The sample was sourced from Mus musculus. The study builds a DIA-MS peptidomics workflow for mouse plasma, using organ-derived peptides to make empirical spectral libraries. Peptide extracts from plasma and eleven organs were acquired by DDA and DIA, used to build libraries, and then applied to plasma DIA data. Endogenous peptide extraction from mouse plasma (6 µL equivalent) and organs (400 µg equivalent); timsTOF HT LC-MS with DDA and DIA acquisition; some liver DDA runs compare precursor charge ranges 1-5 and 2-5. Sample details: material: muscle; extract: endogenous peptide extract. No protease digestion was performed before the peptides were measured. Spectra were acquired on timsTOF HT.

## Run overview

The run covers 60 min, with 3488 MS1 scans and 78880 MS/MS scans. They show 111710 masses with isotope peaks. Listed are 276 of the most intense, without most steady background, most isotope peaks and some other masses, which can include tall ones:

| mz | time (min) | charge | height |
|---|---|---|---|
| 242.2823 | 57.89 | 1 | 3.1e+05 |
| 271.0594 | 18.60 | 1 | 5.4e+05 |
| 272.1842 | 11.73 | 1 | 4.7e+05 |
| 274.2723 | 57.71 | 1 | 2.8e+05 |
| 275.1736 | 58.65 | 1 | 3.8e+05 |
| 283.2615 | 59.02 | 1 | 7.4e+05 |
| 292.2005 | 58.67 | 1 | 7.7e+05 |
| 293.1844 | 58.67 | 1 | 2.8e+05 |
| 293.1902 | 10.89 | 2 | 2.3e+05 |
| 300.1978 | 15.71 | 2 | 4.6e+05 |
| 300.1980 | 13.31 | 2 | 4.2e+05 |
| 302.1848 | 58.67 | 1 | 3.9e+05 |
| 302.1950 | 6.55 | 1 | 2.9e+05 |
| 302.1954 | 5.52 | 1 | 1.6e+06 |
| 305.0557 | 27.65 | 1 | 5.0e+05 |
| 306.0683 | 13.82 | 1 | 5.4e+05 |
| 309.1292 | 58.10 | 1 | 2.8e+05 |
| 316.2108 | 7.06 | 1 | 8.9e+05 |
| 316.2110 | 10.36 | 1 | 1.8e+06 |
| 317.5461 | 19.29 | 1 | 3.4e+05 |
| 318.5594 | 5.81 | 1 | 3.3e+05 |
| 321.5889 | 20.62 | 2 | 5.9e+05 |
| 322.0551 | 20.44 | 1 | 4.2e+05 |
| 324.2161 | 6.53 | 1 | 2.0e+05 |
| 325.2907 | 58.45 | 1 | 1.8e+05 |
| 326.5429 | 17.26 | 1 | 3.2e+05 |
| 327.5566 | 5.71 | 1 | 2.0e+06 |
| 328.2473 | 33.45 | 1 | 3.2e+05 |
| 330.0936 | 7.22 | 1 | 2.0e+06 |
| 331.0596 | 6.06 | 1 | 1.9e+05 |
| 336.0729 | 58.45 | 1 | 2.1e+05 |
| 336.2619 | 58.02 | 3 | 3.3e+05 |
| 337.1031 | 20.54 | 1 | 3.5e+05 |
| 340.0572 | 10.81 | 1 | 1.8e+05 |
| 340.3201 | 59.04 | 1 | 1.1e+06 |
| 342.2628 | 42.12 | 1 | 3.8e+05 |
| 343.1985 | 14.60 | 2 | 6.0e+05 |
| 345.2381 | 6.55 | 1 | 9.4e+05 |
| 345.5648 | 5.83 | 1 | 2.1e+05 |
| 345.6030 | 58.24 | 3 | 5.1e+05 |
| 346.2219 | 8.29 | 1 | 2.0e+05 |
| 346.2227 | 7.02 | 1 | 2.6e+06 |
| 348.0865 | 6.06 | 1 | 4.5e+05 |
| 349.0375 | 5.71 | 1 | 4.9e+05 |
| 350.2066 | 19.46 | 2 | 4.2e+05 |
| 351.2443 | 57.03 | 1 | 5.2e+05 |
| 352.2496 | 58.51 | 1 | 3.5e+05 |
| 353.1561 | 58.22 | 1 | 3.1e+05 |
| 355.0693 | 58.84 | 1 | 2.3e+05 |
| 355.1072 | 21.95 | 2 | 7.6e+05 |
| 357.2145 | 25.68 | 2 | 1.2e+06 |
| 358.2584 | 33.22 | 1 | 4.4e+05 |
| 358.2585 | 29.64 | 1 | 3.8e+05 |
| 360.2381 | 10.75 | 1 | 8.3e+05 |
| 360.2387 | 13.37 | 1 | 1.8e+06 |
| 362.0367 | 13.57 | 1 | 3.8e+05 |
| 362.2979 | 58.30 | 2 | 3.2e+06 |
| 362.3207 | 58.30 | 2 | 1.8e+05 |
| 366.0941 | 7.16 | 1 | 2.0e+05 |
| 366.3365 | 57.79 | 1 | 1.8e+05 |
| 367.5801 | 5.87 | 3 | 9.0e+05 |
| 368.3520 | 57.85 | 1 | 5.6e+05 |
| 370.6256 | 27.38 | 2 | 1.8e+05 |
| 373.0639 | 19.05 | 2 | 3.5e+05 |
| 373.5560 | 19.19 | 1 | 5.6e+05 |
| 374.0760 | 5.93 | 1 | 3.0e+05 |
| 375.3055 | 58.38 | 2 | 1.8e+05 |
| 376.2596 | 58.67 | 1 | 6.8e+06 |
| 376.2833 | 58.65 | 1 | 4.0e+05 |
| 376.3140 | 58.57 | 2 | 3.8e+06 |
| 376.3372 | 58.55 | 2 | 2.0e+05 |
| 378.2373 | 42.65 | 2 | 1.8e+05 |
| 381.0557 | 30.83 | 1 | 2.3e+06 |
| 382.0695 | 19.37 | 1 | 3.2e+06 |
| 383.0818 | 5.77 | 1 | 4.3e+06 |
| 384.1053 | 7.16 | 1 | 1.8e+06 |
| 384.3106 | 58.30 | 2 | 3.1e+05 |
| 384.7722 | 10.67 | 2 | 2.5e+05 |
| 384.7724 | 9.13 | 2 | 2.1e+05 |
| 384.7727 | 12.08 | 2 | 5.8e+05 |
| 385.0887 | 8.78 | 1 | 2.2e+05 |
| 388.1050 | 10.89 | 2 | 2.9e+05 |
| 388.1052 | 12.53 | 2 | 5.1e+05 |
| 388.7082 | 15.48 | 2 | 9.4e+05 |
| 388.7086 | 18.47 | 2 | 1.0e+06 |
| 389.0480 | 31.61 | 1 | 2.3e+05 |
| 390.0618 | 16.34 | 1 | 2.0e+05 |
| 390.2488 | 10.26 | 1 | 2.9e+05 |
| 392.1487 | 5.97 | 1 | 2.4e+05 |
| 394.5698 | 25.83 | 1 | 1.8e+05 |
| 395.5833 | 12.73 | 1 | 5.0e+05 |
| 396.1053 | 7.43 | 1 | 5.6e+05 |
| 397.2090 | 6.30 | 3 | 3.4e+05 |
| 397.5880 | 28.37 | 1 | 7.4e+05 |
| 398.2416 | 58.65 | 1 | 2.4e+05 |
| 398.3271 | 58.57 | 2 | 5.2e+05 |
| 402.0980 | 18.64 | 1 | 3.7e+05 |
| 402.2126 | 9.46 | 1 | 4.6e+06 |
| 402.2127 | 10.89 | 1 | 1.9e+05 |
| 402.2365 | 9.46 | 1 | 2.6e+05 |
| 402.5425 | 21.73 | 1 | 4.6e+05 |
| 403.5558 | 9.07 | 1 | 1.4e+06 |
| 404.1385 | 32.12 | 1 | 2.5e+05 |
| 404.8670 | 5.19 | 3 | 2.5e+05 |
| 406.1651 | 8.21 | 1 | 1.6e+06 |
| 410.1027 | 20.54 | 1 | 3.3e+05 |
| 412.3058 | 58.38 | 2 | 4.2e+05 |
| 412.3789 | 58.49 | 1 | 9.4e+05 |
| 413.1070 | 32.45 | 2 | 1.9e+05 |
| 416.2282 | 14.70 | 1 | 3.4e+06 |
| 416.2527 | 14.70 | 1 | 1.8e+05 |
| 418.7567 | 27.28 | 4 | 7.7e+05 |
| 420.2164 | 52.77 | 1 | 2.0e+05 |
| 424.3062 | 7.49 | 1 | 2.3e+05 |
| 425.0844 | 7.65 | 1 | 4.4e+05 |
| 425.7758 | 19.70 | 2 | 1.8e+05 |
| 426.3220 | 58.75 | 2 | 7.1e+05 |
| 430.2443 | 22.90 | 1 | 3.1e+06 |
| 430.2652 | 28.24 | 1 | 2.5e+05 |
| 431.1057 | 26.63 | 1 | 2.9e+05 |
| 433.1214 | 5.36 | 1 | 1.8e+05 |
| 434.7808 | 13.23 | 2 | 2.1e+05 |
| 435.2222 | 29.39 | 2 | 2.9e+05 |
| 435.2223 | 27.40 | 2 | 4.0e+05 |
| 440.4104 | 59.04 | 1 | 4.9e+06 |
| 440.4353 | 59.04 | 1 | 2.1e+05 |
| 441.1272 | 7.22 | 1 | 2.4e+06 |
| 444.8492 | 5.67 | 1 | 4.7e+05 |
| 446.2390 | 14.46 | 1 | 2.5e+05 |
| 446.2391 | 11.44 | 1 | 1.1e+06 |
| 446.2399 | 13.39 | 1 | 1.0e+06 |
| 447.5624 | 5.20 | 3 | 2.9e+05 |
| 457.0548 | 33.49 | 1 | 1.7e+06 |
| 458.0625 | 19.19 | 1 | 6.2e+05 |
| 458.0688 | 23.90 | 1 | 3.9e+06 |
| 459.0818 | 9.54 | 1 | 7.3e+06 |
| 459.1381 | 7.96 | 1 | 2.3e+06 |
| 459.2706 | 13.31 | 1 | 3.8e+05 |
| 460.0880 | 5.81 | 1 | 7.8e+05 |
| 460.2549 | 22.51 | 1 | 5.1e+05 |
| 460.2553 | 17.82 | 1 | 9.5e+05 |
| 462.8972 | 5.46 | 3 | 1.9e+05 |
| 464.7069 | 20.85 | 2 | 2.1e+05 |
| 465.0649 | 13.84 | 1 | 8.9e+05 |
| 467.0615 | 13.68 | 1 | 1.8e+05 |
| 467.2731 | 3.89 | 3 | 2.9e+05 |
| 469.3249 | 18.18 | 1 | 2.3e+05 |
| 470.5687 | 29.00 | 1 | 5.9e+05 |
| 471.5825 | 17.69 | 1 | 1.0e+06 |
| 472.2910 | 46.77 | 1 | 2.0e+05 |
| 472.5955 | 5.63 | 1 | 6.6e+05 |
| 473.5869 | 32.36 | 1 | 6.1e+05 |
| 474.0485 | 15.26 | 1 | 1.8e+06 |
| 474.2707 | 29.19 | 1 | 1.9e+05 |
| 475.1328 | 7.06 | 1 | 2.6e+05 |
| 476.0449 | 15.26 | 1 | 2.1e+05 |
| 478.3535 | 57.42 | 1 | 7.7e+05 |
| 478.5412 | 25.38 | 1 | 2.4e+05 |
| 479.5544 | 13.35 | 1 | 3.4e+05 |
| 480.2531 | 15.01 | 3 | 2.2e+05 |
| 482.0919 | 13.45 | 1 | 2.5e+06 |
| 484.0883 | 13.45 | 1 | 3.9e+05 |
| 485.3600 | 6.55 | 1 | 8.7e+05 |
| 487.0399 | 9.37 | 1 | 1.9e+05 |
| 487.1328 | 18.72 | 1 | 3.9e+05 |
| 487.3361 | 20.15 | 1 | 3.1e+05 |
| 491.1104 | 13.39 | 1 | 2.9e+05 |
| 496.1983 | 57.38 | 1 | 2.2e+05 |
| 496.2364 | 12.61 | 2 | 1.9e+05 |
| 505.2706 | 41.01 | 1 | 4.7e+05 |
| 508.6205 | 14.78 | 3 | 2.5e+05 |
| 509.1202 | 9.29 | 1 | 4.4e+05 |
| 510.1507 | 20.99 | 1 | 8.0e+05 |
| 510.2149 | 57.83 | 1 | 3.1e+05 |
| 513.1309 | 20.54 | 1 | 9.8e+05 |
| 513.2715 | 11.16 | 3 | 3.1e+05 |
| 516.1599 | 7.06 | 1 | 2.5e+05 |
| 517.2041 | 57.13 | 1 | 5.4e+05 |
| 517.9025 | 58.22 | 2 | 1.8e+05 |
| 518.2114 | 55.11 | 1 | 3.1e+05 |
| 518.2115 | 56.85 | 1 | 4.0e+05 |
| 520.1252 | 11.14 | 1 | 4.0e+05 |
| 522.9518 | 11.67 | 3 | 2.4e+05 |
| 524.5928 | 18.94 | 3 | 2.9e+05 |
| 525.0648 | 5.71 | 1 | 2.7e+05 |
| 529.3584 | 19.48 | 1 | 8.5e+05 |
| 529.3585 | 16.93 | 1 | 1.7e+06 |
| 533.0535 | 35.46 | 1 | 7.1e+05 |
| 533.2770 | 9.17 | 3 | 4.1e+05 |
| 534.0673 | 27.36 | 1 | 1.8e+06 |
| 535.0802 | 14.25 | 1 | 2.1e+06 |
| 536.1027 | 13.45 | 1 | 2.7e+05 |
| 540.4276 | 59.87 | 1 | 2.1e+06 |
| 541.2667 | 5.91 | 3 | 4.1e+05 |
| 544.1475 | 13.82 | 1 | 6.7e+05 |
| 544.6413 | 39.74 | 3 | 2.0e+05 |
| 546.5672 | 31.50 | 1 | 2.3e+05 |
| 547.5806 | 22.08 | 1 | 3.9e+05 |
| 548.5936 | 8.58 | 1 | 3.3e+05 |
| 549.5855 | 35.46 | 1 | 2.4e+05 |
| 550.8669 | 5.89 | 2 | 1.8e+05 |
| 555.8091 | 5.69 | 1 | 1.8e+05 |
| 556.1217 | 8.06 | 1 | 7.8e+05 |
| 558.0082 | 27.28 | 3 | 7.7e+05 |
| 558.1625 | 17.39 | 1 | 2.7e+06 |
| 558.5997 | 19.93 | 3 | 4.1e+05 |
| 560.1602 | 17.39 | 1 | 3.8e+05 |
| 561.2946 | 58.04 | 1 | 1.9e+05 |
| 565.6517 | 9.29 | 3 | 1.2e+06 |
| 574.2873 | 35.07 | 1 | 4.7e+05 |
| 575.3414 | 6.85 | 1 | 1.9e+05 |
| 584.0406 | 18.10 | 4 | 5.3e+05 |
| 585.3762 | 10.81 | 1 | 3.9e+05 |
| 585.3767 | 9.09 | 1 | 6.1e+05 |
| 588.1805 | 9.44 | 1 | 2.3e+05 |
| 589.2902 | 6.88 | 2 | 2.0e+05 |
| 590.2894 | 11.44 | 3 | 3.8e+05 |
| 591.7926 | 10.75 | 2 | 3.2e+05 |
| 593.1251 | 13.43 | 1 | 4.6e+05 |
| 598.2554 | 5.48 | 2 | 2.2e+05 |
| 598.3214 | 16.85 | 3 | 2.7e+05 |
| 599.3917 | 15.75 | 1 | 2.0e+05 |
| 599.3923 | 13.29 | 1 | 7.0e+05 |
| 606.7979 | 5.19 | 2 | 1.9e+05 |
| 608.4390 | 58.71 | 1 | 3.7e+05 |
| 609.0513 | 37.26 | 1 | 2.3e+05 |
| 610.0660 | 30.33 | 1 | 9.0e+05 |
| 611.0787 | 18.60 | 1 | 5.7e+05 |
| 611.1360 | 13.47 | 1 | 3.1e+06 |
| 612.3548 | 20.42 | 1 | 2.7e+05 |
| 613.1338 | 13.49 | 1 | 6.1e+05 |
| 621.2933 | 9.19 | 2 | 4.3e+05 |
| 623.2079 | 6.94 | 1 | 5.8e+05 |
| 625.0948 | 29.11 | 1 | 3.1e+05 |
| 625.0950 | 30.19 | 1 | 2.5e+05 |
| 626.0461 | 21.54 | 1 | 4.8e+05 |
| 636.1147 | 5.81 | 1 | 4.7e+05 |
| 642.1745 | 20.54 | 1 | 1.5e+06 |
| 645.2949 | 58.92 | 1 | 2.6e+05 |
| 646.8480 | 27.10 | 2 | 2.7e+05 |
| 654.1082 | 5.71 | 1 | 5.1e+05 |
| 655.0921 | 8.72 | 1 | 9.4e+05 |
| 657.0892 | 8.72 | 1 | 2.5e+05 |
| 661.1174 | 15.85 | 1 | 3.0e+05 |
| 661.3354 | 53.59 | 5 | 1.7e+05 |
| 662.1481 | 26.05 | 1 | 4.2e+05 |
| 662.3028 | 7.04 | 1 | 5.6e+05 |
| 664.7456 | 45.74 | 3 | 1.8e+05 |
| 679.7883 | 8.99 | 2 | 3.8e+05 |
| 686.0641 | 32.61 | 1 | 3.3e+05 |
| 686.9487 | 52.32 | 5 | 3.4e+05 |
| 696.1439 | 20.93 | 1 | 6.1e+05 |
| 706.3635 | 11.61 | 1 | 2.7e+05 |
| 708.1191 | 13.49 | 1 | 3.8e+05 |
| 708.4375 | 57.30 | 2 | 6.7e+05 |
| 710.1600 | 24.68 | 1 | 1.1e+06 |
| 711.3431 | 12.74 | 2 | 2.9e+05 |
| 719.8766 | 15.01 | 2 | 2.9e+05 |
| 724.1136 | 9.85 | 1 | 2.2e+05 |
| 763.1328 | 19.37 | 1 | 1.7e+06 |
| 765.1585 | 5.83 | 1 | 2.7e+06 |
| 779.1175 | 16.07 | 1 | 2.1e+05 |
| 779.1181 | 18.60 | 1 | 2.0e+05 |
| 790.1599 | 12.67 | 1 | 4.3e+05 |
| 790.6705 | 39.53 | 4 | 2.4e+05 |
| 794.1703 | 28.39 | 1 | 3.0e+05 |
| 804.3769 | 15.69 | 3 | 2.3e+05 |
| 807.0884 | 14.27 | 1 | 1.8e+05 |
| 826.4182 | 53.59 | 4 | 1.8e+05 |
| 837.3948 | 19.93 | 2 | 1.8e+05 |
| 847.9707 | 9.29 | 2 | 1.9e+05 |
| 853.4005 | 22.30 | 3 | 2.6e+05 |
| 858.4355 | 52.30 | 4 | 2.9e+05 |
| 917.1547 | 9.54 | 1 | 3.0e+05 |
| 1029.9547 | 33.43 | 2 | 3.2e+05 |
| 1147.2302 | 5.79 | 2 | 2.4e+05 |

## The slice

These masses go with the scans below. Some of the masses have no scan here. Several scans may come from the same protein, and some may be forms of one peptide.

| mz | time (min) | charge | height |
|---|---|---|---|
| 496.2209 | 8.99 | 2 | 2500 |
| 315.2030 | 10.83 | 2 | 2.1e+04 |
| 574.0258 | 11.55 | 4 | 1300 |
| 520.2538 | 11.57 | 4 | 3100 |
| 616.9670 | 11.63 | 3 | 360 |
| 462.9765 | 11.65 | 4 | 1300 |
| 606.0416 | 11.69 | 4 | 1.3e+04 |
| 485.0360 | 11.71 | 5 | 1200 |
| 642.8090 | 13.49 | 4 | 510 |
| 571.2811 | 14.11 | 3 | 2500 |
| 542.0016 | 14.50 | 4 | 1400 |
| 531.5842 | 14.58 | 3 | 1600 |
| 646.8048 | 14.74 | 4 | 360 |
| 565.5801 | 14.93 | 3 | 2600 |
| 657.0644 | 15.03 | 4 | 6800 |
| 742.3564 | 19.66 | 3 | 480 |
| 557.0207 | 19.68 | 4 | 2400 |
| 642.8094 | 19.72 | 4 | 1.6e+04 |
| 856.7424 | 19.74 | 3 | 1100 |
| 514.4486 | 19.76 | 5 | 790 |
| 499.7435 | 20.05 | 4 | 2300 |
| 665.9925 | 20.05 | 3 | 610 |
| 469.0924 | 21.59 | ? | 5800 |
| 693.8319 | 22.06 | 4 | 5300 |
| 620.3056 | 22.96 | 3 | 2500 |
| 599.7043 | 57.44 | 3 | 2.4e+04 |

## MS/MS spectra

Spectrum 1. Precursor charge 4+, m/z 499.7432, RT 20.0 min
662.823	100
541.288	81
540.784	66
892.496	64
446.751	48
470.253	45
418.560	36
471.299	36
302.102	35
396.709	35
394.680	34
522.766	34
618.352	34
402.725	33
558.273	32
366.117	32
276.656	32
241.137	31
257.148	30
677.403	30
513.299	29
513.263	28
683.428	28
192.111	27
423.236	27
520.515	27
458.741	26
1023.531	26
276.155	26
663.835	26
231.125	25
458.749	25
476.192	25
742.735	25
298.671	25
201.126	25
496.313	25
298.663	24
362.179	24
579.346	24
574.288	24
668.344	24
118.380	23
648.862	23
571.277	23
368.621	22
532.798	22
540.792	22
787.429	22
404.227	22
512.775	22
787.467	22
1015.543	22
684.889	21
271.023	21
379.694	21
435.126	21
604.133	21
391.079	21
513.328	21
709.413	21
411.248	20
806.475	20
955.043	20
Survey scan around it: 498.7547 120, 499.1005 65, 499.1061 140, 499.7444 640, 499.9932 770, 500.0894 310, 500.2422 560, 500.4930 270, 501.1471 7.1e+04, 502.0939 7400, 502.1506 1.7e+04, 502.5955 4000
Best match: HKGFAMDEGMSQVRKQF, 0.90
Peak identities: [(404.227, "y3-H2O"), (446.751, "y7^2"), (470.253, "b4"), (540.784, "y9^2"), (541.288, "b5"), (662.823, "y11^2"), (677.403, "y5"), (892.496, "y7"), (1023.531, "y8")]

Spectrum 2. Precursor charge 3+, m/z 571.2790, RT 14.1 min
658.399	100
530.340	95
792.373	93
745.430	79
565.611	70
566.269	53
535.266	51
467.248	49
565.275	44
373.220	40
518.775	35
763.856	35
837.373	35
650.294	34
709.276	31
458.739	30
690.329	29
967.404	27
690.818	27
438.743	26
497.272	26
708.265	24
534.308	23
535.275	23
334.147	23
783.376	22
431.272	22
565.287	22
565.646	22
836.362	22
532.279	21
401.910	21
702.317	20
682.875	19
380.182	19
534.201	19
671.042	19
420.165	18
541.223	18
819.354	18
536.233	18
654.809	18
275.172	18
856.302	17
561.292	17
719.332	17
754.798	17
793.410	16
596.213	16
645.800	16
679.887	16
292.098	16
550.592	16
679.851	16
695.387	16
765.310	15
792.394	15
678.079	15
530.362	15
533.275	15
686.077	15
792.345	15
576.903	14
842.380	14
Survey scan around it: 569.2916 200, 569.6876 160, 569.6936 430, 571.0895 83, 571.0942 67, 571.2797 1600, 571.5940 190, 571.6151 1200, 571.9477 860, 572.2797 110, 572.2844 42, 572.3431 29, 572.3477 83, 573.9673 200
Best match: KGFAMDEGMSQVRKQ, 0.99
Peak identities: [(275.172, "y2"), (373.220, "y6^2"), (431.272, "y3"), (438.743, "y7^2"), (458.739, "y8-NH3^2"), (467.248, "y8^2"), (530.340, "y4"), (535.266, "b5"), (565.275, "parent-H2O^3"), (565.611, "parent-NH3^3"), (645.800, "y11-H2O^2"), (650.294, "b6"), (654.809, "y11^2"), (658.399, "y5"), (690.329, "y12^2"), (719.332, "b13^2"), (745.430, "y6"), (763.856, "y13^2"), (783.376, "b14^2"), (792.373, "y14^2"), (836.362, "b8"), (967.404, "b9")]

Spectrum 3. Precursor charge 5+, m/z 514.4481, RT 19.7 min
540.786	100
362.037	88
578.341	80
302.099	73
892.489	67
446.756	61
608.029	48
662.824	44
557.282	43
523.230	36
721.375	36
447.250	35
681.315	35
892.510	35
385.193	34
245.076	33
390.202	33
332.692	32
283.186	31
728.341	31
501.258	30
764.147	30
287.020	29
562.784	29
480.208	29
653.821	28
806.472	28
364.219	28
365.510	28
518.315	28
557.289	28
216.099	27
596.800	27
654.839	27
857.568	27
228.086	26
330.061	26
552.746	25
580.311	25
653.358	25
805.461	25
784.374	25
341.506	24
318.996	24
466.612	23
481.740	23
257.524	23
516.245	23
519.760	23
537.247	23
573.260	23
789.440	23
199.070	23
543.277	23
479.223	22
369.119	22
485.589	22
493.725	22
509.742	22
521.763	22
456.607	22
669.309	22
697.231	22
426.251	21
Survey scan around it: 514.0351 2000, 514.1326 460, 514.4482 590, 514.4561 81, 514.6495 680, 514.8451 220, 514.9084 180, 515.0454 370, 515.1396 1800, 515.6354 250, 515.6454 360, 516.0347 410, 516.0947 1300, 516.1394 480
Relative to scan 1, this peptide measures about 572.26 Da heavier. Recurring here: that scan's y7, y7^2, y9^2 and y11^2.
Best match: SQQTQHKGFAMDEGMSQVRKQF, 0.90
Peak identities: [(199.070, "b2-NH3"), (216.099, "b2"), (302.099, "internal DEG"), (446.756, "y7^2"), (521.763, "b9^2"), (540.786, "y9^2"), (557.282, "b10^2"), (573.260, "b5"), (578.341, "y4"), (596.800, "y10-NH3^2"), (653.821, "y11-H2O^2"), (662.824, "y11^2"), (728.341, "y12^2"), (805.461, "y6"), (892.510, "y7")]

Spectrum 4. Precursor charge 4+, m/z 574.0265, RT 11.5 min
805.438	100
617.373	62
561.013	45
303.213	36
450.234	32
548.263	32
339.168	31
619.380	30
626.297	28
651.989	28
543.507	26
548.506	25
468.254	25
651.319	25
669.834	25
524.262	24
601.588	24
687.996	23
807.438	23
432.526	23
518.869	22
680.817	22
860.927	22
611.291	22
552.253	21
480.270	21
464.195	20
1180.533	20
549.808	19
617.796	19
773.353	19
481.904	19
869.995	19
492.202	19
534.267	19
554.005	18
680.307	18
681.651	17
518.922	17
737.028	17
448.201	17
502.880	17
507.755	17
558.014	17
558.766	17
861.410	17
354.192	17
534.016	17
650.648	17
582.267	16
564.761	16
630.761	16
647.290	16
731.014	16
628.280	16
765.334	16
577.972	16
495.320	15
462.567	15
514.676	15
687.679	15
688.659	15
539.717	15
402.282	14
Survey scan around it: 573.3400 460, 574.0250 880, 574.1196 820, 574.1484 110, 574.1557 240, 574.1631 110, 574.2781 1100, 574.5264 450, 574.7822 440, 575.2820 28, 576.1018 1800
Best match: SQQTQHKGFAMDEGMSQVRK, 0.99
Peak identities: [(303.213, "y2"), (402.282, "y3"), (548.263, "b10-H2O^2"), (582.267, "y10-NH3^2"), (617.373, "y5"), (626.297, "y11^2"), (650.648, "y17^3"), (680.307, "b12^2"), (773.353, "b14^2"), (805.438, "y7"), (860.927, "y15^2"), (1180.533, "y10")]

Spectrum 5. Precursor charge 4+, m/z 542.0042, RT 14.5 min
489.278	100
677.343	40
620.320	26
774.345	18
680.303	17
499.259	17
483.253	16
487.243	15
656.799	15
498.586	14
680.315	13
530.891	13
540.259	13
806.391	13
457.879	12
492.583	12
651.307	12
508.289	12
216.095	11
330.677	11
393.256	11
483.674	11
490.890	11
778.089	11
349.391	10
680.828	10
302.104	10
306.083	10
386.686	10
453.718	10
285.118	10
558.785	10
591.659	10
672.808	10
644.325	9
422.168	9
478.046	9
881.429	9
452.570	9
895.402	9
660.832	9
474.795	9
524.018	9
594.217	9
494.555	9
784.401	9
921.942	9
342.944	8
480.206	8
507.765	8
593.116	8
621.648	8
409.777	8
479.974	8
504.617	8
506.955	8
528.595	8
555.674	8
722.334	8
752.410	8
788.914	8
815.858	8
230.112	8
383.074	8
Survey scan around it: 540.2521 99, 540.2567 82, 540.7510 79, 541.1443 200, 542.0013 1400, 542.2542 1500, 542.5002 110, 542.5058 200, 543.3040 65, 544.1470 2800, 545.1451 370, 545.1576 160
Against scan 4, this peptide measures about 128.09 Da lighter. Shared peaks include scan 4's b12^2. Moved by the same mass: that scan's y5 to 489.278 (y4 here), y7 to 677.343 (y6 here).
Best match: SQQTQHKGFAMDEGMSQVR, 0.90
Peak identities: [(216.095, "b2"), (489.278, "y4"), (620.320, "y5"), (677.343, "y6"), (680.315, "b12^2"), (722.334, "parent^3"), (806.391, "y7")]

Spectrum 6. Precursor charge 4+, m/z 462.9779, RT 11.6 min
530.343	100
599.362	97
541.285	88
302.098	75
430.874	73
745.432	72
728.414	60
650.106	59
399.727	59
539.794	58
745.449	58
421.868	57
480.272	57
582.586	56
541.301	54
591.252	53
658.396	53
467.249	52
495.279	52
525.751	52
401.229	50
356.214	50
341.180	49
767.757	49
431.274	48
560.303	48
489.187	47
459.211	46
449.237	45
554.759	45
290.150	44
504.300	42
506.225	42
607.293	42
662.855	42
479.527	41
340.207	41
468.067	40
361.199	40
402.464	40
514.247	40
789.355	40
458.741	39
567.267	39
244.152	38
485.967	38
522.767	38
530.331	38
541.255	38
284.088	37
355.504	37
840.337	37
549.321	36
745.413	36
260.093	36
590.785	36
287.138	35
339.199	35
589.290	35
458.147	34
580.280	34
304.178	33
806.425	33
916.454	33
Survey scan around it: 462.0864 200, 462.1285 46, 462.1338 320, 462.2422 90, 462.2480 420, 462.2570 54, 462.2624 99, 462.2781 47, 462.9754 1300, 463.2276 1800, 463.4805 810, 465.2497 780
Compared with scan 2, this peptide measures about 137.07 Da heavier. Shared peaks include scan 2's y3, y4, y5, y6 and y8^2.
Best match: HKGFAMDEGMSQVRKQ, 0.90
Peak identities: [(284.088, "internal DEG-H2O"), (302.098, "internal DEG"), (431.274, "y3"), (458.741, "y8-NH3^2"), (467.249, "y8^2"), (522.767, "y9-H2O^2"), (530.343, "y4"), (541.285, "b5"), (580.280, "y10-H2O^2"), (589.290, "y10^2"), (658.396, "y5"), (728.414, "y6-NH3"), (745.432, "y6"), (916.454, "y8-NH3")]

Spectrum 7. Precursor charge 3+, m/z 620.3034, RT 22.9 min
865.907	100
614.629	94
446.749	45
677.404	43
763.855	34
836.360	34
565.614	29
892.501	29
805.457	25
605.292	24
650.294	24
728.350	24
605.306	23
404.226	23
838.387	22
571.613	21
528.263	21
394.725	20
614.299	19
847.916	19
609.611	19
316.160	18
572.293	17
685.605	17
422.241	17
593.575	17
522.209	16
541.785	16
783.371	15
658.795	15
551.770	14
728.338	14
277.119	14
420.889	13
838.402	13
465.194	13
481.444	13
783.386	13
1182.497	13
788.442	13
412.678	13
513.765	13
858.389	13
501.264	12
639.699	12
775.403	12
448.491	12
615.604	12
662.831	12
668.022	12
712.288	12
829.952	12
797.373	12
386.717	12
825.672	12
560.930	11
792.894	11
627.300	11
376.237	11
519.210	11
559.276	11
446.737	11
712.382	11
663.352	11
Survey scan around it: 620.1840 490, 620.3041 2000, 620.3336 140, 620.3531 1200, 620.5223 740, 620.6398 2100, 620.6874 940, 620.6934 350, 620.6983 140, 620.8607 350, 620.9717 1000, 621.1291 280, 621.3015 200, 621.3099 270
Relative to scan 1, this peptide measures about 137.06 Da lighter. The peaks in common include that scan's y5, y7, y7^2 and y11^2. Moved by the same mass: that scan's b5 to 404.226 (b4 here).
Best match: KGFAMDEGMSQVRKQF, 0.99
Peak identities: [(277.119, "y2-NH3"), (316.160, "b3-NH3"), (376.237, "a4"), (394.725, "y6-NH3^2"), (404.226, "b4"), (422.241, "y3"), (446.749, "y7^2"), (519.210, "b10-NH3^2"), (605.306, "y10^2"), (614.299, "parent-H2O^3"), (614.629, "parent-NH3^3"), (650.294, "b6"), (662.831, "y11^2"), (677.404, "y5"), (728.338, "y12^2"), (763.855, "y13^2"), (783.386, "b14^2"), (788.442, "y6-NH3"), (805.457, "y6"), (836.360, "b8"), (838.402, "b15-H2O^2"), (865.907, "y15^2"), (892.501, "y7"), (1182.497, "b11")]

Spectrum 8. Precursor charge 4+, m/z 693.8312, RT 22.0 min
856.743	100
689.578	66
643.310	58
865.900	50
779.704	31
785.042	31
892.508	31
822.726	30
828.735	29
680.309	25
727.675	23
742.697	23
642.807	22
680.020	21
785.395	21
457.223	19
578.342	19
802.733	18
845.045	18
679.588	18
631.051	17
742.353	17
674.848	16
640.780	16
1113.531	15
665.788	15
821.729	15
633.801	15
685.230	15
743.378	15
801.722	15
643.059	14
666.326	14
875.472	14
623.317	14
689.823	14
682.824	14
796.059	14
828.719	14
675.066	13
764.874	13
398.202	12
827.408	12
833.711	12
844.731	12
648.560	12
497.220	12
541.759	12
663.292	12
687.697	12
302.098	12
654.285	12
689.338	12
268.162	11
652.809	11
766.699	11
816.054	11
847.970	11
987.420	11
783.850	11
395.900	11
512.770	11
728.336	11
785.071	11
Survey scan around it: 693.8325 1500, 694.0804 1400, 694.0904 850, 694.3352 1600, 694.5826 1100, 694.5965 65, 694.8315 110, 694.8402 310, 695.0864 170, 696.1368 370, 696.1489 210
Compared with scan 3, this peptide measures about 204.09 Da heavier. Shared peaks include that scan's y4, y7 and y12^2.
Best match: GFSQQTQHKGFAMDEGMSQVRKQF, 0.90
Peak identities: [(302.098, "internal DEG"), (541.759, "b10-NH3^2"), (578.342, "y4"), (642.807, "y22^4"), (643.059, "y22^4+i"), (689.338, "parent-H2O^4"), (689.578, "parent-NH3^4"), (689.823, "parent-NH3^4+i"), (728.336, "y12^2"), (742.353, "y19^3"), (785.042, "y20^3"), (856.743, "y22^3"), (865.900, "y15^2"), (875.472, "y7-NH3"), (892.508, "y7")]

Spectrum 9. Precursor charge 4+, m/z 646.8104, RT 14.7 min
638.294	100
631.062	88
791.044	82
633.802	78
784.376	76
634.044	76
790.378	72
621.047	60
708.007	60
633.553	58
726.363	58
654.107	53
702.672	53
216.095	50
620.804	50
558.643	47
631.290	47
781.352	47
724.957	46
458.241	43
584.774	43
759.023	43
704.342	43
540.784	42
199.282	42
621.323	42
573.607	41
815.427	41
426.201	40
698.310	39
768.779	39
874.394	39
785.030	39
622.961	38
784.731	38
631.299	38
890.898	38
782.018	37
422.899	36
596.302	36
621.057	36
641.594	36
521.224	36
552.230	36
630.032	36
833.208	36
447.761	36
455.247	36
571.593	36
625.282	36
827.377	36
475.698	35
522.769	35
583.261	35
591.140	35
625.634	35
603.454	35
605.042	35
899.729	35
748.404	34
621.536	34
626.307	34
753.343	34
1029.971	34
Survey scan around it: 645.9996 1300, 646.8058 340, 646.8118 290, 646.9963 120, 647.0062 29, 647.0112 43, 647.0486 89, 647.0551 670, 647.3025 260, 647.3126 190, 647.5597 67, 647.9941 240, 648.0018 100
Best match: SQQTQHKGFAM(+15.99)DEGMSQVRKQF, 0.50 or SQQTQHKGFAMDEGM(+15.99)SQVRKQF, 0.05
These differ only in where the modification sits.
Peak identities (top candidate): [(216.095, "b2"), (521.224, "b14^3"), (540.784, "y9^2"), (596.302, "y10-H2O^2"), (625.634, "y16^3"), (781.352, "b14^2"), (790.378, "y20^3")]

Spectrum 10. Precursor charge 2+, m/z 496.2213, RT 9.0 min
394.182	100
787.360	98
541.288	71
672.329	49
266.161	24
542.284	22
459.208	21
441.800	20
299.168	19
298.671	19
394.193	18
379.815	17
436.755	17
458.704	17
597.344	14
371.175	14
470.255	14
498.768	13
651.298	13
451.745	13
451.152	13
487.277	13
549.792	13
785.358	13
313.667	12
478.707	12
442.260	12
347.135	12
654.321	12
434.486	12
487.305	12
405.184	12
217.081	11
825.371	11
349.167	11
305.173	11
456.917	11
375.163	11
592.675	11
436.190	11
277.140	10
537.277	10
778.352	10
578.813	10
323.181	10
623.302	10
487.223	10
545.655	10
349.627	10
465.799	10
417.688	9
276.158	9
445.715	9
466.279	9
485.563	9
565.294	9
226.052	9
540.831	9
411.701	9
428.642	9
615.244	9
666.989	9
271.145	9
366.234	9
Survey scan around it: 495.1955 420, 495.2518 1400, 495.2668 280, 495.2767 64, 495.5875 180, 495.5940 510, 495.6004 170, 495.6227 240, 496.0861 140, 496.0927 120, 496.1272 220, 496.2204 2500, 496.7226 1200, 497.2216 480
Best match: HKGFAMDEG, 0.95
Peak identities: [(266.161, "b2"), (271.145, "b5^2"), (305.173, "b3-H2O"), (323.181, "b3"), (394.182, "b7^2"), (451.152, "y4"), (458.704, "b8^2"), (470.255, "b4"), (487.223, "parent-H2O^2"), (541.288, "b5"), (654.321, "b6-H2O"), (672.329, "b6"), (787.360, "b7")]

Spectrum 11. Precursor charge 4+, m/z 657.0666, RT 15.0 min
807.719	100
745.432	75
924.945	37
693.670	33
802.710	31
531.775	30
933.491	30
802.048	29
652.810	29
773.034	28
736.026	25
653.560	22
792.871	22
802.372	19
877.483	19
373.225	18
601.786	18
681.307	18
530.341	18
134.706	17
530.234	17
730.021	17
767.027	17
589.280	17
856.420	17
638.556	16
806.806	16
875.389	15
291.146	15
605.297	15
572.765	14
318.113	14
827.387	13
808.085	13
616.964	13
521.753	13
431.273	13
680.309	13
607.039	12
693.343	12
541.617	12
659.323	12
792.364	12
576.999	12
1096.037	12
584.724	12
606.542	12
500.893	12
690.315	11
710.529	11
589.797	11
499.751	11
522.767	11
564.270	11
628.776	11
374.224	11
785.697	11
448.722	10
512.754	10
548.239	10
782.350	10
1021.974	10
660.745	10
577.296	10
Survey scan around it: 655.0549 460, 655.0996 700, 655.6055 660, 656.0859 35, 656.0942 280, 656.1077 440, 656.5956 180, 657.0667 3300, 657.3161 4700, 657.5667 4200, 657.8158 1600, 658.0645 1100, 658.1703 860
Relative to scan 8, the neutral mass is about 147.06 Da lighter. Moved by the same mass, divided by the ion's charge: scan 8's y4 to 431.273 (y3 here), y7 to 745.432 (y6 here), y15^2 to 792.364 (y14^2 here), y19^3 to 693.343 (y18^3 here), y20^3 to 736.026 (y19^3 here).
Best match: GFSQQTQHKGFAMDEGMSQVRKQ, 0.99
Peak identities: [(318.113, "internal AMD"), (373.225, "y6^2"), (431.273, "y3"), (512.754, "b9-H2O^2"), (521.753, "b9^2"), (522.767, "y9-H2O^2"), (530.234, "b5-H2O"), (530.341, "y4"), (531.775, "y9^2"), (548.239, "b5"), (589.280, "y10^2"), (616.964, "y16^3"), (652.810, "parent-NH3^4"), (659.323, "b12^2"), (681.307, "y12-H2O^2"), (690.315, "y12^2"), (693.343, "y18^3"), (736.026, "y19^3"), (745.432, "y6"), (782.350, "b14^2"), (792.364, "y14^2"), (792.871, "y14^2+i"), (807.719, "y21^3"), (856.420, "y15^2"), (875.389, "b16^2"), (924.945, "y16^2"), (933.491, "y8")]

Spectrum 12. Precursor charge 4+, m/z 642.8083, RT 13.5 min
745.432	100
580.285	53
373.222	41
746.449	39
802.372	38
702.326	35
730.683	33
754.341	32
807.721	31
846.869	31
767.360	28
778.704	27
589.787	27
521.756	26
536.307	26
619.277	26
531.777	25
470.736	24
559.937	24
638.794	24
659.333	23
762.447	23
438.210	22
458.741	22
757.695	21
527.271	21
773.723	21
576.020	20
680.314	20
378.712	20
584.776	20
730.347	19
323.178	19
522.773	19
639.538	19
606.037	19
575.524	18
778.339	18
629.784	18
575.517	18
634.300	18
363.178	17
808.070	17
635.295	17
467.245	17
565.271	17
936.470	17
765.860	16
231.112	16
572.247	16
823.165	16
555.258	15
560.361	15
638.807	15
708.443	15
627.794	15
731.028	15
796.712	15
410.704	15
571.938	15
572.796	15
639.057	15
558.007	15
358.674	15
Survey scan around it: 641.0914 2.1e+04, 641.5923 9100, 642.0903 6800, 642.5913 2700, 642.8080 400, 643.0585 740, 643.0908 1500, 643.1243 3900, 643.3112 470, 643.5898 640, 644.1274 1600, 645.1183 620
Compared with scan 11, the neutral mass is about 57.03 Da lighter. Recurring here: that scan's y6, y6^2, y9^2 and y21^3. Moved by the same mass, divided by the ion's charge: scan 11's b16^2 to 846.869 (b15^2 here).
Best match: FSQQTQHKGFAMDEGMSQVRKQ, 0.90
Peak identities: [(373.222, "y6^2"), (458.741, "y8-NH3^2"), (467.245, "y8^2"), (521.756, "b9^2"), (522.773, "y9-H2O^2"), (531.777, "y9^2"), (580.285, "y10-H2O^2"), (606.037, "y21^4"), (702.326, "b6-H2O"), (745.432, "y6"), (778.704, "y20^3"), (807.721, "y21^3"), (846.869, "b15^2")]

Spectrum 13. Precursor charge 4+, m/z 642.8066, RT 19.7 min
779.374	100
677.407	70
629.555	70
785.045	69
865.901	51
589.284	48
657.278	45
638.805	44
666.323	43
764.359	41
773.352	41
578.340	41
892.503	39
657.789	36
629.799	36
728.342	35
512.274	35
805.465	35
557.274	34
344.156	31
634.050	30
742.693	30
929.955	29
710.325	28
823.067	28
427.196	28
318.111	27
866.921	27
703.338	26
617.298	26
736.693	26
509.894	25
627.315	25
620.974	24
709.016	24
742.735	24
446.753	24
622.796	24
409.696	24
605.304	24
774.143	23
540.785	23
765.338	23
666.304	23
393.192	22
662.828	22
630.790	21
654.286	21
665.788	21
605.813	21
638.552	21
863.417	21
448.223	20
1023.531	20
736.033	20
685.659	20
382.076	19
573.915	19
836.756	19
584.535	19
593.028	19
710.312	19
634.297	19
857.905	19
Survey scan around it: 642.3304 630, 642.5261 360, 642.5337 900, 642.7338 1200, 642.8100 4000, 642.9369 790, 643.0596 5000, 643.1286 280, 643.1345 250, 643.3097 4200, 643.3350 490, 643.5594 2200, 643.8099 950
Same neutral mass as scan 3, at another charge and at about the same time. Recurring here: that scan's b10^2, y4, y6, y7, y7^2, y9^2, y11^2 and y12^2.
Best match: SQQTQHKGFAMDEGMSQVRKQF, 0.99
Peak identities: [(318.111, "internal AMD"), (344.156, "b3"), (427.196, "b4-H2O"), (446.753, "y7^2"), (448.223, "b8^2"), (512.274, "y8^2"), (540.785, "y9^2"), (557.274, "b10^2"), (578.340, "y4"), (605.304, "y10^2"), (622.796, "b11^2"), (638.552, "parent-NH3^4"), (638.805, "parent-NH3^4+i"), (662.828, "y11^2"), (677.407, "y5"), (710.325, "b6"), (728.342, "y12^2"), (773.352, "b14^2"), (785.045, "y20^3"), (805.465, "y6"), (865.901, "y15^2"), (892.503, "y7"), (929.955, "y16^2"), (1023.531, "y8")]

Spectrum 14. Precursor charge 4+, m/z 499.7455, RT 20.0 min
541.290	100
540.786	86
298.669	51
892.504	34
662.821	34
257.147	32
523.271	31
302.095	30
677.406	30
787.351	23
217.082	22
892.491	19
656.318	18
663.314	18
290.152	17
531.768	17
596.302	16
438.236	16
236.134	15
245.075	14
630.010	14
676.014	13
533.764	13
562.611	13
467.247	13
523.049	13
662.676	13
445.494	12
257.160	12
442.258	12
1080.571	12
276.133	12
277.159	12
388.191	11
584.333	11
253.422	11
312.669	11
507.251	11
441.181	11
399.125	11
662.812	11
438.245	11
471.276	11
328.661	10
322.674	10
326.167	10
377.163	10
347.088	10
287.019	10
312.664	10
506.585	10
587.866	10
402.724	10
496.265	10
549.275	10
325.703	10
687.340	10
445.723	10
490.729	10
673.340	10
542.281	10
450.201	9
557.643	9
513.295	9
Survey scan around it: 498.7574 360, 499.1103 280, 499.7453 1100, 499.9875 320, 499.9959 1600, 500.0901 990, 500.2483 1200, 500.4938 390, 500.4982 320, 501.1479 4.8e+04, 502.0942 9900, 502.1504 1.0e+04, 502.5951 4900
The same precursor as scan 1 and at about the same time. Recurring here: that scan's b5, y5, y7, y9^2 and y11^2.
Best match: HKGFAMDEGMSQVRKQF, 0.90
Peak identities: [(276.133, "y2-H2O"), (438.245, "y7-NH3^2"), (513.295, "a5"), (540.786, "y9^2"), (541.290, "b5"), (596.302, "y10-H2O^2"), (662.821, "y11^2"), (677.406, "y5"), (787.351, "b7"), (892.504, "y7"), (1080.571, "y9")]

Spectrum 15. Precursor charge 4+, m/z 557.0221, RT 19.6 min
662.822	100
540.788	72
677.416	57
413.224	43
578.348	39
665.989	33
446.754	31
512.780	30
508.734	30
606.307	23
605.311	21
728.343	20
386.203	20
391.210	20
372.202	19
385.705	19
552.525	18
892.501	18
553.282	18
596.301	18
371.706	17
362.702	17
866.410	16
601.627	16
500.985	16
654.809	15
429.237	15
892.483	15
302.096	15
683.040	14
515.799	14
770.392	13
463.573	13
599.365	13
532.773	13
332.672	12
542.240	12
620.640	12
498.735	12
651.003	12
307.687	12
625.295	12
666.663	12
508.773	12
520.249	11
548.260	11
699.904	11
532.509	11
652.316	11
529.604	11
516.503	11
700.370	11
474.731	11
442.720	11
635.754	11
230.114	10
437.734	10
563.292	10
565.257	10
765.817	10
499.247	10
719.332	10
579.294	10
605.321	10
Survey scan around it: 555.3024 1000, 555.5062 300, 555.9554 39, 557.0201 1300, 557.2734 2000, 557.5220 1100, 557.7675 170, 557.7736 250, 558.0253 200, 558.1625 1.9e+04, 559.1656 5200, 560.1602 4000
Compared with scan 14, the neutral mass is about 229.11 Da heavier. The peaks in common include scan 14's y5, y7, y9^2 and y11^2. Shifted by that mass: scan 14's b5 to 770.392 (b7 here).
Best match: TQHKGFAMDEGMSQVRKQF, 0.90
Peak identities: [(230.114, "b2"), (385.705, "b7^2"), (446.754, "y7^2"), (508.734, "b9^2"), (540.788, "y9^2"), (552.525, "parent-H2O^4"), (578.348, "y4"), (596.301, "y10-H2O^2"), (605.311, "y10^2"), (662.822, "y11^2"), (665.989, "y17^3"), (677.416, "y5"), (719.332, "y12-H2O^2"), (728.343, "y12^2"), (765.817, "b14-H2O^2"), (770.392, "b7"), (892.501, "y7")]

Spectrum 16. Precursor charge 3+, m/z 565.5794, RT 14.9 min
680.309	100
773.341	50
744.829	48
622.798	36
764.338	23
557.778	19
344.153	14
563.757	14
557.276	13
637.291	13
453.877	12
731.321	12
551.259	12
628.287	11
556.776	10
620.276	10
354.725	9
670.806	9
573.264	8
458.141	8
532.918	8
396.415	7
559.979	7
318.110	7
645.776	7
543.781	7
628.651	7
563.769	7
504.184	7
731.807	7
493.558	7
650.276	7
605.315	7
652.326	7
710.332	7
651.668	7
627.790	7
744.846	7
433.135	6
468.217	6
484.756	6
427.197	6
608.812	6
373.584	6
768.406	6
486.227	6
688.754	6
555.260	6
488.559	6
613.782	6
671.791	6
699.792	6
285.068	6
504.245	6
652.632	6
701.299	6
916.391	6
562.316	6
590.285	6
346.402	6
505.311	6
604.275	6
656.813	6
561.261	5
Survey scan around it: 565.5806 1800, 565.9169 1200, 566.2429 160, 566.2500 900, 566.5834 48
Relative to scan 13, this peptide measures about 873.48 Da lighter. The peaks in common include that scan's b3, b6, b10^2, b11^2 and b14^2.
Best match: SQQTQHKGFAMDEGM, 0.99
Peak identities: [(318.110, "y3-H2O"), (344.153, "b3"), (427.197, "b4-H2O"), (433.135, "y4-H2O"), (555.260, "b5-H2O"), (557.276, "b10^2"), (573.264, "b5"), (613.782, "b11-H2O^2"), (622.798, "b11^2"), (671.791, "b12-NH3^2"), (680.309, "b12^2"), (710.332, "b6"), (731.321, "y13-H2O^2"), (731.807, "y13-NH3^2"), (744.829, "b13^2"), (764.338, "b14-H2O^2"), (773.341, "b14^2")]

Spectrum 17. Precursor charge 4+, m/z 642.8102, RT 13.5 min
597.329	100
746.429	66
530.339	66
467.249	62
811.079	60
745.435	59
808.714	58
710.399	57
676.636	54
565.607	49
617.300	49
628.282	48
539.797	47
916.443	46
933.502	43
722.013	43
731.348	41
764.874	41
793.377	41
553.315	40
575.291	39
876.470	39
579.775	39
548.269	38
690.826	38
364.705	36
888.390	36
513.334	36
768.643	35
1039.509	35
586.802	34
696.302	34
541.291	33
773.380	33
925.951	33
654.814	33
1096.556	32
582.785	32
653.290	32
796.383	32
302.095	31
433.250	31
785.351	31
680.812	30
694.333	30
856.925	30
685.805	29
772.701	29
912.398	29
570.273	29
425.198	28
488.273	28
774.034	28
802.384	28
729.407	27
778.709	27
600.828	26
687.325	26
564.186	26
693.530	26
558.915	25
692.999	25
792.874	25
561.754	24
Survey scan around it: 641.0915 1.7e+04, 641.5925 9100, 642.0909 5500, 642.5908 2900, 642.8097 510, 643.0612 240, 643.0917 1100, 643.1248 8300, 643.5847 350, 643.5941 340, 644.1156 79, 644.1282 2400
The same precursor as scan 12 and at about the same time. The peaks in common include that scan's y6, y8^2 and y20^3.
Best match: FSQQTQHKGFAMDEGMSQVRKQ, 0.90
Peak identities: [(364.705, "y6-NH3^2"), (467.249, "y8^2"), (530.339, "y4"), (654.814, "y11^2"), (687.325, "b12-H2O^2"), (745.435, "y6"), (778.709, "y20^3"), (876.470, "y7"), (912.398, "b16^2"), (916.443, "y16-NH3^2"), (933.502, "y8"), (1039.509, "y18^2")]

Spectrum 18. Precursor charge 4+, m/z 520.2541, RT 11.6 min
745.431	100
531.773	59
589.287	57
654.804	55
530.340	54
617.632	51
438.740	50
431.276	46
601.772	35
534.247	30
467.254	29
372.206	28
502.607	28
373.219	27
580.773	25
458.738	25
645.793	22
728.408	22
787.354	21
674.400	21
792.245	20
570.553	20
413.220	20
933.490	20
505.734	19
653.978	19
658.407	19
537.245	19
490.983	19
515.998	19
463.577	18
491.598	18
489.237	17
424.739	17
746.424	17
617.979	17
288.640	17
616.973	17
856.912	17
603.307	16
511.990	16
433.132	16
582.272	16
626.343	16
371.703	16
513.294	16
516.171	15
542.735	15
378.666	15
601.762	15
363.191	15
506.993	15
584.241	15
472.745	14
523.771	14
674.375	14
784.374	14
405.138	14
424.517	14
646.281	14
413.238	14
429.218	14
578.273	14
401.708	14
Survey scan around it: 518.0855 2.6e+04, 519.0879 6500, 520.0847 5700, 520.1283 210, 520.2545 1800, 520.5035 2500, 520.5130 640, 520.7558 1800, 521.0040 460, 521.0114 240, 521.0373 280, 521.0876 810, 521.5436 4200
Relative to scan 15, the neutral mass is about 147.07 Da lighter. Shifted by that mass, divided by the ion's charge: scan 15's y4 to 431.276 (y3 here), y5 to 530.340 (y4 here), y7 to 745.431 (y6 here), y7^2 to 373.219 (y6^2 here), y9^2 to 467.254 (y8^2 here).
Best match: TQHKGFAMDEGMSQVRKQ, 0.99
Peak identities: [(373.219, "y6^2"), (431.276, "y3"), (438.740, "y7^2"), (458.738, "y8-NH3^2"), (467.254, "y8^2"), (515.998, "parent-NH3^4"), (530.340, "y4"), (531.773, "y9^2"), (580.773, "y10-NH3^2"), (589.287, "y10^2"), (601.762, "b11^2"), (616.973, "y16^3"), (645.793, "y11-H2O^2"), (646.281, "y11-NH3^2"), (654.804, "y11^2"), (658.407, "y5"), (728.408, "y6-NH3"), (745.431, "y6"), (933.490, "y8")]

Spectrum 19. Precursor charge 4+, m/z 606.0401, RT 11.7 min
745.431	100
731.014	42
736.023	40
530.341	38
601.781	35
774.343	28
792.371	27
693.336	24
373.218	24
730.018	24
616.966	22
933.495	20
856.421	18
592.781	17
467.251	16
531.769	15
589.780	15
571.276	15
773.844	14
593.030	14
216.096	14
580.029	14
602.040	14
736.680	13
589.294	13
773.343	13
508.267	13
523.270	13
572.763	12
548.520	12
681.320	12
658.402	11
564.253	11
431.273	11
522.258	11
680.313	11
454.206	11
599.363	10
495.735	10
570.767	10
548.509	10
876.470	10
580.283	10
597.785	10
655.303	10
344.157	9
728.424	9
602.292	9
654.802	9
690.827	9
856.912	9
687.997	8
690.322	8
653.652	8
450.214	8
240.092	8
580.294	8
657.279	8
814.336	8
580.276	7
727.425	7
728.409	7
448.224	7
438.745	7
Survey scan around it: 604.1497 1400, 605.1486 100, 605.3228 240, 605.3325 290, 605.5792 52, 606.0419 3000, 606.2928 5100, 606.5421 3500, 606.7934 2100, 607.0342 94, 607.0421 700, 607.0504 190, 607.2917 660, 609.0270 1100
Compared with scan 4, the neutral mass is about 128.05 Da heavier. Shared peaks include that scan's b12^2 and b14^2. Shifted by that mass, divided by the ion's charge: that scan's y2 to 431.273 (y3 here), y3 to 530.341 (y4 here), y5 to 745.431 (y6 here), y7 to 933.495 (y8 here), y11^2 to 690.322 (y12^2 here).
Best match: SQQTQHKGFAMDEGMSQVRKQ, 0.99
Peak identities: [(216.096, "b2"), (344.157, "b3"), (373.218, "y6^2"), (431.273, "y3"), (438.745, "y7^2"), (448.224, "b8^2"), (467.251, "y8^2"), (530.341, "y4"), (531.769, "y9^2"), (571.276, "y15^3"), (580.283, "y10-H2O^2"), (589.294, "y10^2"), (601.781, "parent-NH3^4"), (616.966, "y16^3"), (654.802, "y11^2"), (655.303, "y11^2+i"), (658.402, "y5"), (680.313, "b12^2"), (681.320, "y12-H2O^2"), (690.322, "y12^2"), (690.827, "y12^2+i"), (693.336, "y18^3"), (727.425, "y6-H2O"), (728.409, "y6-NH3"), (736.023, "y19^3"), (745.431, "y6"), (773.343, "b14^2"), (773.844, "b14^2+i"), (792.371, "y14^2"), (856.421, "y15^2"), (876.470, "y7"), (933.495, "y8")]

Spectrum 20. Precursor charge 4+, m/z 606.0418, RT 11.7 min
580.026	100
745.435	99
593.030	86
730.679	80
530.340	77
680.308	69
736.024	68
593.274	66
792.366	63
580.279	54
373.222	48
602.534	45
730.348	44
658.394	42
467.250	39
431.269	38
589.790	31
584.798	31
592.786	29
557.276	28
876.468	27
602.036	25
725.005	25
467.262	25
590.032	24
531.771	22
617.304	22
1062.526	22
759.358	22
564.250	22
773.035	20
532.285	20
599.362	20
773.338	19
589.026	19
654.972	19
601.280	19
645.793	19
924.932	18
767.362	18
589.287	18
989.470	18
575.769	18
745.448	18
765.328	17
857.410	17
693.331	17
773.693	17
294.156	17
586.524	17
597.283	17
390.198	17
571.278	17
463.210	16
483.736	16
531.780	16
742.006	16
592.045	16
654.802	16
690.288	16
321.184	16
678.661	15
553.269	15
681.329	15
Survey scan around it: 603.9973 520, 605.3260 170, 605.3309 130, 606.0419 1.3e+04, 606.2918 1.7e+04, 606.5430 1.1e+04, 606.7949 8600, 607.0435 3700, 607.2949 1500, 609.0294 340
Same precursor as scan 19 and at about the same time. Shared peaks include that scan's y8^2, y9^2, y10^2, y11^2, y14^2, y15^3, y18^3 and y19^3.
Best match: SQQTQHKGFAMDEGMSQVRKQ, 0.99
Peak identities: [(321.184, "y5-NH3^2"), (373.222, "y6^2"), (431.269, "y3"), (467.250, "y8^2"), (530.340, "y4"), (531.771, "y9^2"), (557.276, "b10^2"), (571.278, "y15^3"), (580.279, "y10-H2O^2"), (589.287, "y10^2"), (645.793, "y11-H2O^2"), (654.802, "y11^2"), (658.394, "y5"), (680.308, "b12^2"), (693.331, "y18^3"), (736.024, "y19^3"), (745.435, "y6"), (773.338, "b14^2"), (792.366, "y14^2"), (876.468, "y7"), (924.932, "y16^2"), (1062.526, "y9")]

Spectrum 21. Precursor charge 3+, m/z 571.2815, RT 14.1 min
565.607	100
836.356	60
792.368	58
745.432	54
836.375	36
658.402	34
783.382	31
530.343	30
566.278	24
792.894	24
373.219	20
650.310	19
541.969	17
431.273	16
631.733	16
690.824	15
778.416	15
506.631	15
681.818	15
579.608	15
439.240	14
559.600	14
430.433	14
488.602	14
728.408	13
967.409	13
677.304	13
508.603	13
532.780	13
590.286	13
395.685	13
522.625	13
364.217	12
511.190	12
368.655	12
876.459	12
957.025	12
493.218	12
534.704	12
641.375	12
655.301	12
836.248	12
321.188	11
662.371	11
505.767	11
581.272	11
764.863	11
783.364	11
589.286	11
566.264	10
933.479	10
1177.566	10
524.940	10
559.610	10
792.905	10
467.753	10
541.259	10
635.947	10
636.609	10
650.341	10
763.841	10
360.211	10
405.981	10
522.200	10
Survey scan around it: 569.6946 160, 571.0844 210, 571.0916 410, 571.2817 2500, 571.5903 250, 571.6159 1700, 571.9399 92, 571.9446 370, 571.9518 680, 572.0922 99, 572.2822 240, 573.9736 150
Same precursor as scan 2 and at about the same time. Shared peaks include scan 2's b9, b14^2, y3, y4, y5, y6, y6^2 and y14^2.
Best match: KGFAMDEGMSQVRKQ, 0.99
Peak identities: [(321.188, "y5-NH3^2"), (364.217, "y6-H2O^2"), (373.219, "y6^2"), (431.273, "y3"), (530.343, "y4"), (565.607, "parent-NH3^3"), (589.286, "y10^2"), (641.375, "y5-NH3"), (658.402, "y5"), (681.818, "y12-NH3^2"), (728.408, "y6-NH3"), (745.432, "y6"), (783.364, "y14-H2O^2"), (783.382, "b14^2"), (792.368, "y14^2"), (836.356, "b8"), (876.459, "y7"), (967.409, "b9"), (1177.566, "y10")]

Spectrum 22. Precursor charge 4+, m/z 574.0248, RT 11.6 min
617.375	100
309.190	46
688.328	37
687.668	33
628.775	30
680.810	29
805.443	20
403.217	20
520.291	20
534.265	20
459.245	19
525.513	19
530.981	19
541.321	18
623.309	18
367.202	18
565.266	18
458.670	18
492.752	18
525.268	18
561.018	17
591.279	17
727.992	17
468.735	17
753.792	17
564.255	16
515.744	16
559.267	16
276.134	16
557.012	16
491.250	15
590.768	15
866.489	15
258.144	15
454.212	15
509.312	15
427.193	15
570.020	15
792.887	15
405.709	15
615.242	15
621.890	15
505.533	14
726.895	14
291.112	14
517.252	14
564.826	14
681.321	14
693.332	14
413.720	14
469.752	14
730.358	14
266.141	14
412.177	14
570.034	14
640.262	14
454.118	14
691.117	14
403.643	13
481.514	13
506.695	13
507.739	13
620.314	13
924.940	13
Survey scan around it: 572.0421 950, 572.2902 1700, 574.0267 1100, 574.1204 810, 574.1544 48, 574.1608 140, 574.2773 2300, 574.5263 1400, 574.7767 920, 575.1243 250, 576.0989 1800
Relative to scan 19, this peptide measures about 128.06 Da lighter. Moved by the same mass, divided by the ion's charge: that scan's y6 to 617.375 (y5 here), y6^2 to 309.190 (y5^2 here), y8 to 805.443 (y7 here), y8^2 to 403.217 (y7^2 here), y11^2 to 590.768 (y10^2 here).
Best match: SQQTQHKGFAMDEGMSQVRK, 0.90
Peak identities: [(276.134, "internal GFA"), (309.190, "y5^2"), (403.217, "y7^2"), (427.193, "b4-H2O"), (590.768, "y10^2"), (617.375, "y5"), (693.332, "y18^3"), (805.443, "y7"), (924.940, "y16^2")]

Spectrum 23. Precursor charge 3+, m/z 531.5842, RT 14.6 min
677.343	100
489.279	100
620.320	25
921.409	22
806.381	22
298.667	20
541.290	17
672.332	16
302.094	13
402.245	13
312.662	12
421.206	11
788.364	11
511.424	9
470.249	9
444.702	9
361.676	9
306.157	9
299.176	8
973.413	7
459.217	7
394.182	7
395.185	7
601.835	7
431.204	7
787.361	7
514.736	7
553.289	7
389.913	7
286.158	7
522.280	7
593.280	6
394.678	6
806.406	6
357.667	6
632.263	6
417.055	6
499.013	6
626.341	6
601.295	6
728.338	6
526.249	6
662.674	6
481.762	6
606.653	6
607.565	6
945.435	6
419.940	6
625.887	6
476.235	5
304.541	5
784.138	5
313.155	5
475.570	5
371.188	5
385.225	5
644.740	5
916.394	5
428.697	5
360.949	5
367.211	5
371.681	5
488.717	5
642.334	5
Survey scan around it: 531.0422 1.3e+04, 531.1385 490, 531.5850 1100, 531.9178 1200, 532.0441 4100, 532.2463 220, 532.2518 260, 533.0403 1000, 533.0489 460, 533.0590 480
Relative to scan 6, this peptide measures about 256.15 Da lighter. The peaks in common include that scan's b5. Moved by the same mass: that scan's y5 to 402.245 (y3 here), y6 to 489.279 (y4 here).
Best match: HKGFAMDEGMSQVR, 0.99
Peak identities: [(306.157, "b3-NH3"), (385.225, "y3-NH3"), (394.182, "b7^2"), (395.185, "y7-NH3^2"), (402.245, "y3"), (470.249, "b4"), (489.279, "y4"), (541.290, "b5"), (620.320, "y5"), (672.332, "b6"), (677.343, "y6"), (728.338, "y13^2"), (787.361, "b7"), (788.364, "y7-H2O"), (806.381, "y7"), (916.394, "b8"), (921.409, "y8"), (973.413, "b9")]

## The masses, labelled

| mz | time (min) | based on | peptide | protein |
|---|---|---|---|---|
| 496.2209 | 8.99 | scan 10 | HKGFAMDEG | Semg1 |
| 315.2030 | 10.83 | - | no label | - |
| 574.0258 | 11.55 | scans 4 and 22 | SQQTQHKGFAMDEGMSQVRK | Semg1 |
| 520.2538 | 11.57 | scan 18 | TQHKGFAMDEGMSQVRKQ | Semg1 |
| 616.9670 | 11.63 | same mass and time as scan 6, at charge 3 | HKGFAMDEGMSQVRKQ | Semg1 |
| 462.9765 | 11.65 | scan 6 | HKGFAMDEGMSQVRKQ | Semg1 |
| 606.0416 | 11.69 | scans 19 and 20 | SQQTQHKGFAMDEGMSQVRKQ | Semg1 |
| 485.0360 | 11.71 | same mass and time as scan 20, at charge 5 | SQQTQHKGFAMDEGMSQVRKQ | Semg1 |
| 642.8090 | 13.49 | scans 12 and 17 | FSQQTQHKGFAMDEGMSQVRKQ | Semg1 |
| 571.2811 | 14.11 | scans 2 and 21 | KGFAMDEGMSQVRKQ | Semg1 |
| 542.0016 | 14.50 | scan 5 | SQQTQHKGFAMDEGMSQVR | Semg1 |
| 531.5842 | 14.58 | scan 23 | HKGFAMDEGMSQVR | Semg1 |
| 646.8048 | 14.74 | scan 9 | SQQTQHKGFAM(+15.99)DEGMSQVRKQF (uncertain) | Semg1, if the peptide is right |
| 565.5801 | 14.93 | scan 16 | SQQTQHKGFAMDEGM | Semg1 |
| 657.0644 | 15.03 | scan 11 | GFSQQTQHKGFAMDEGMSQVRKQ | Semg1 |
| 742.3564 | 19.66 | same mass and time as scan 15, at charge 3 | TQHKGFAMDEGMSQVRKQF | Semg1 |
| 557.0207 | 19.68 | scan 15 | TQHKGFAMDEGMSQVRKQF | Semg1 |
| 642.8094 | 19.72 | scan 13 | SQQTQHKGFAMDEGMSQVRKQF | Semg1 |
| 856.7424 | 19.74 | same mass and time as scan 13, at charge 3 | SQQTQHKGFAMDEGMSQVRKQF | Semg1 |
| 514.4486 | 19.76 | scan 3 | SQQTQHKGFAMDEGMSQVRKQF | Semg1 |
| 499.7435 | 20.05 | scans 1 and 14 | HKGFAMDEGMSQVRKQF | Semg1 |
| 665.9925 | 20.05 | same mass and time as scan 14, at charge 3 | HKGFAMDEGMSQVRKQF | Semg1 |
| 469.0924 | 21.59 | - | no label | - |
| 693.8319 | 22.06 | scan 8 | GFSQQTQHKGFAMDEGMSQVRKQF | Semg1 |
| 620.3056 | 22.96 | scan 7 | KGFAMDEGMSQVRKQF | Semg1 |
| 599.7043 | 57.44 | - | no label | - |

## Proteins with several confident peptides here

- Scans 1, 2, 3, 4, 5, 6, 7, 8, 10, 11, 12, 13, 14, 15, 16, 17, 18, 19, 20, 21, 22 and 23: 16 peptides of Svs2 protein (Semg1, Q3B802). These scans cover residues 275-298 of its 409 residues. Scan 9 may belong here too.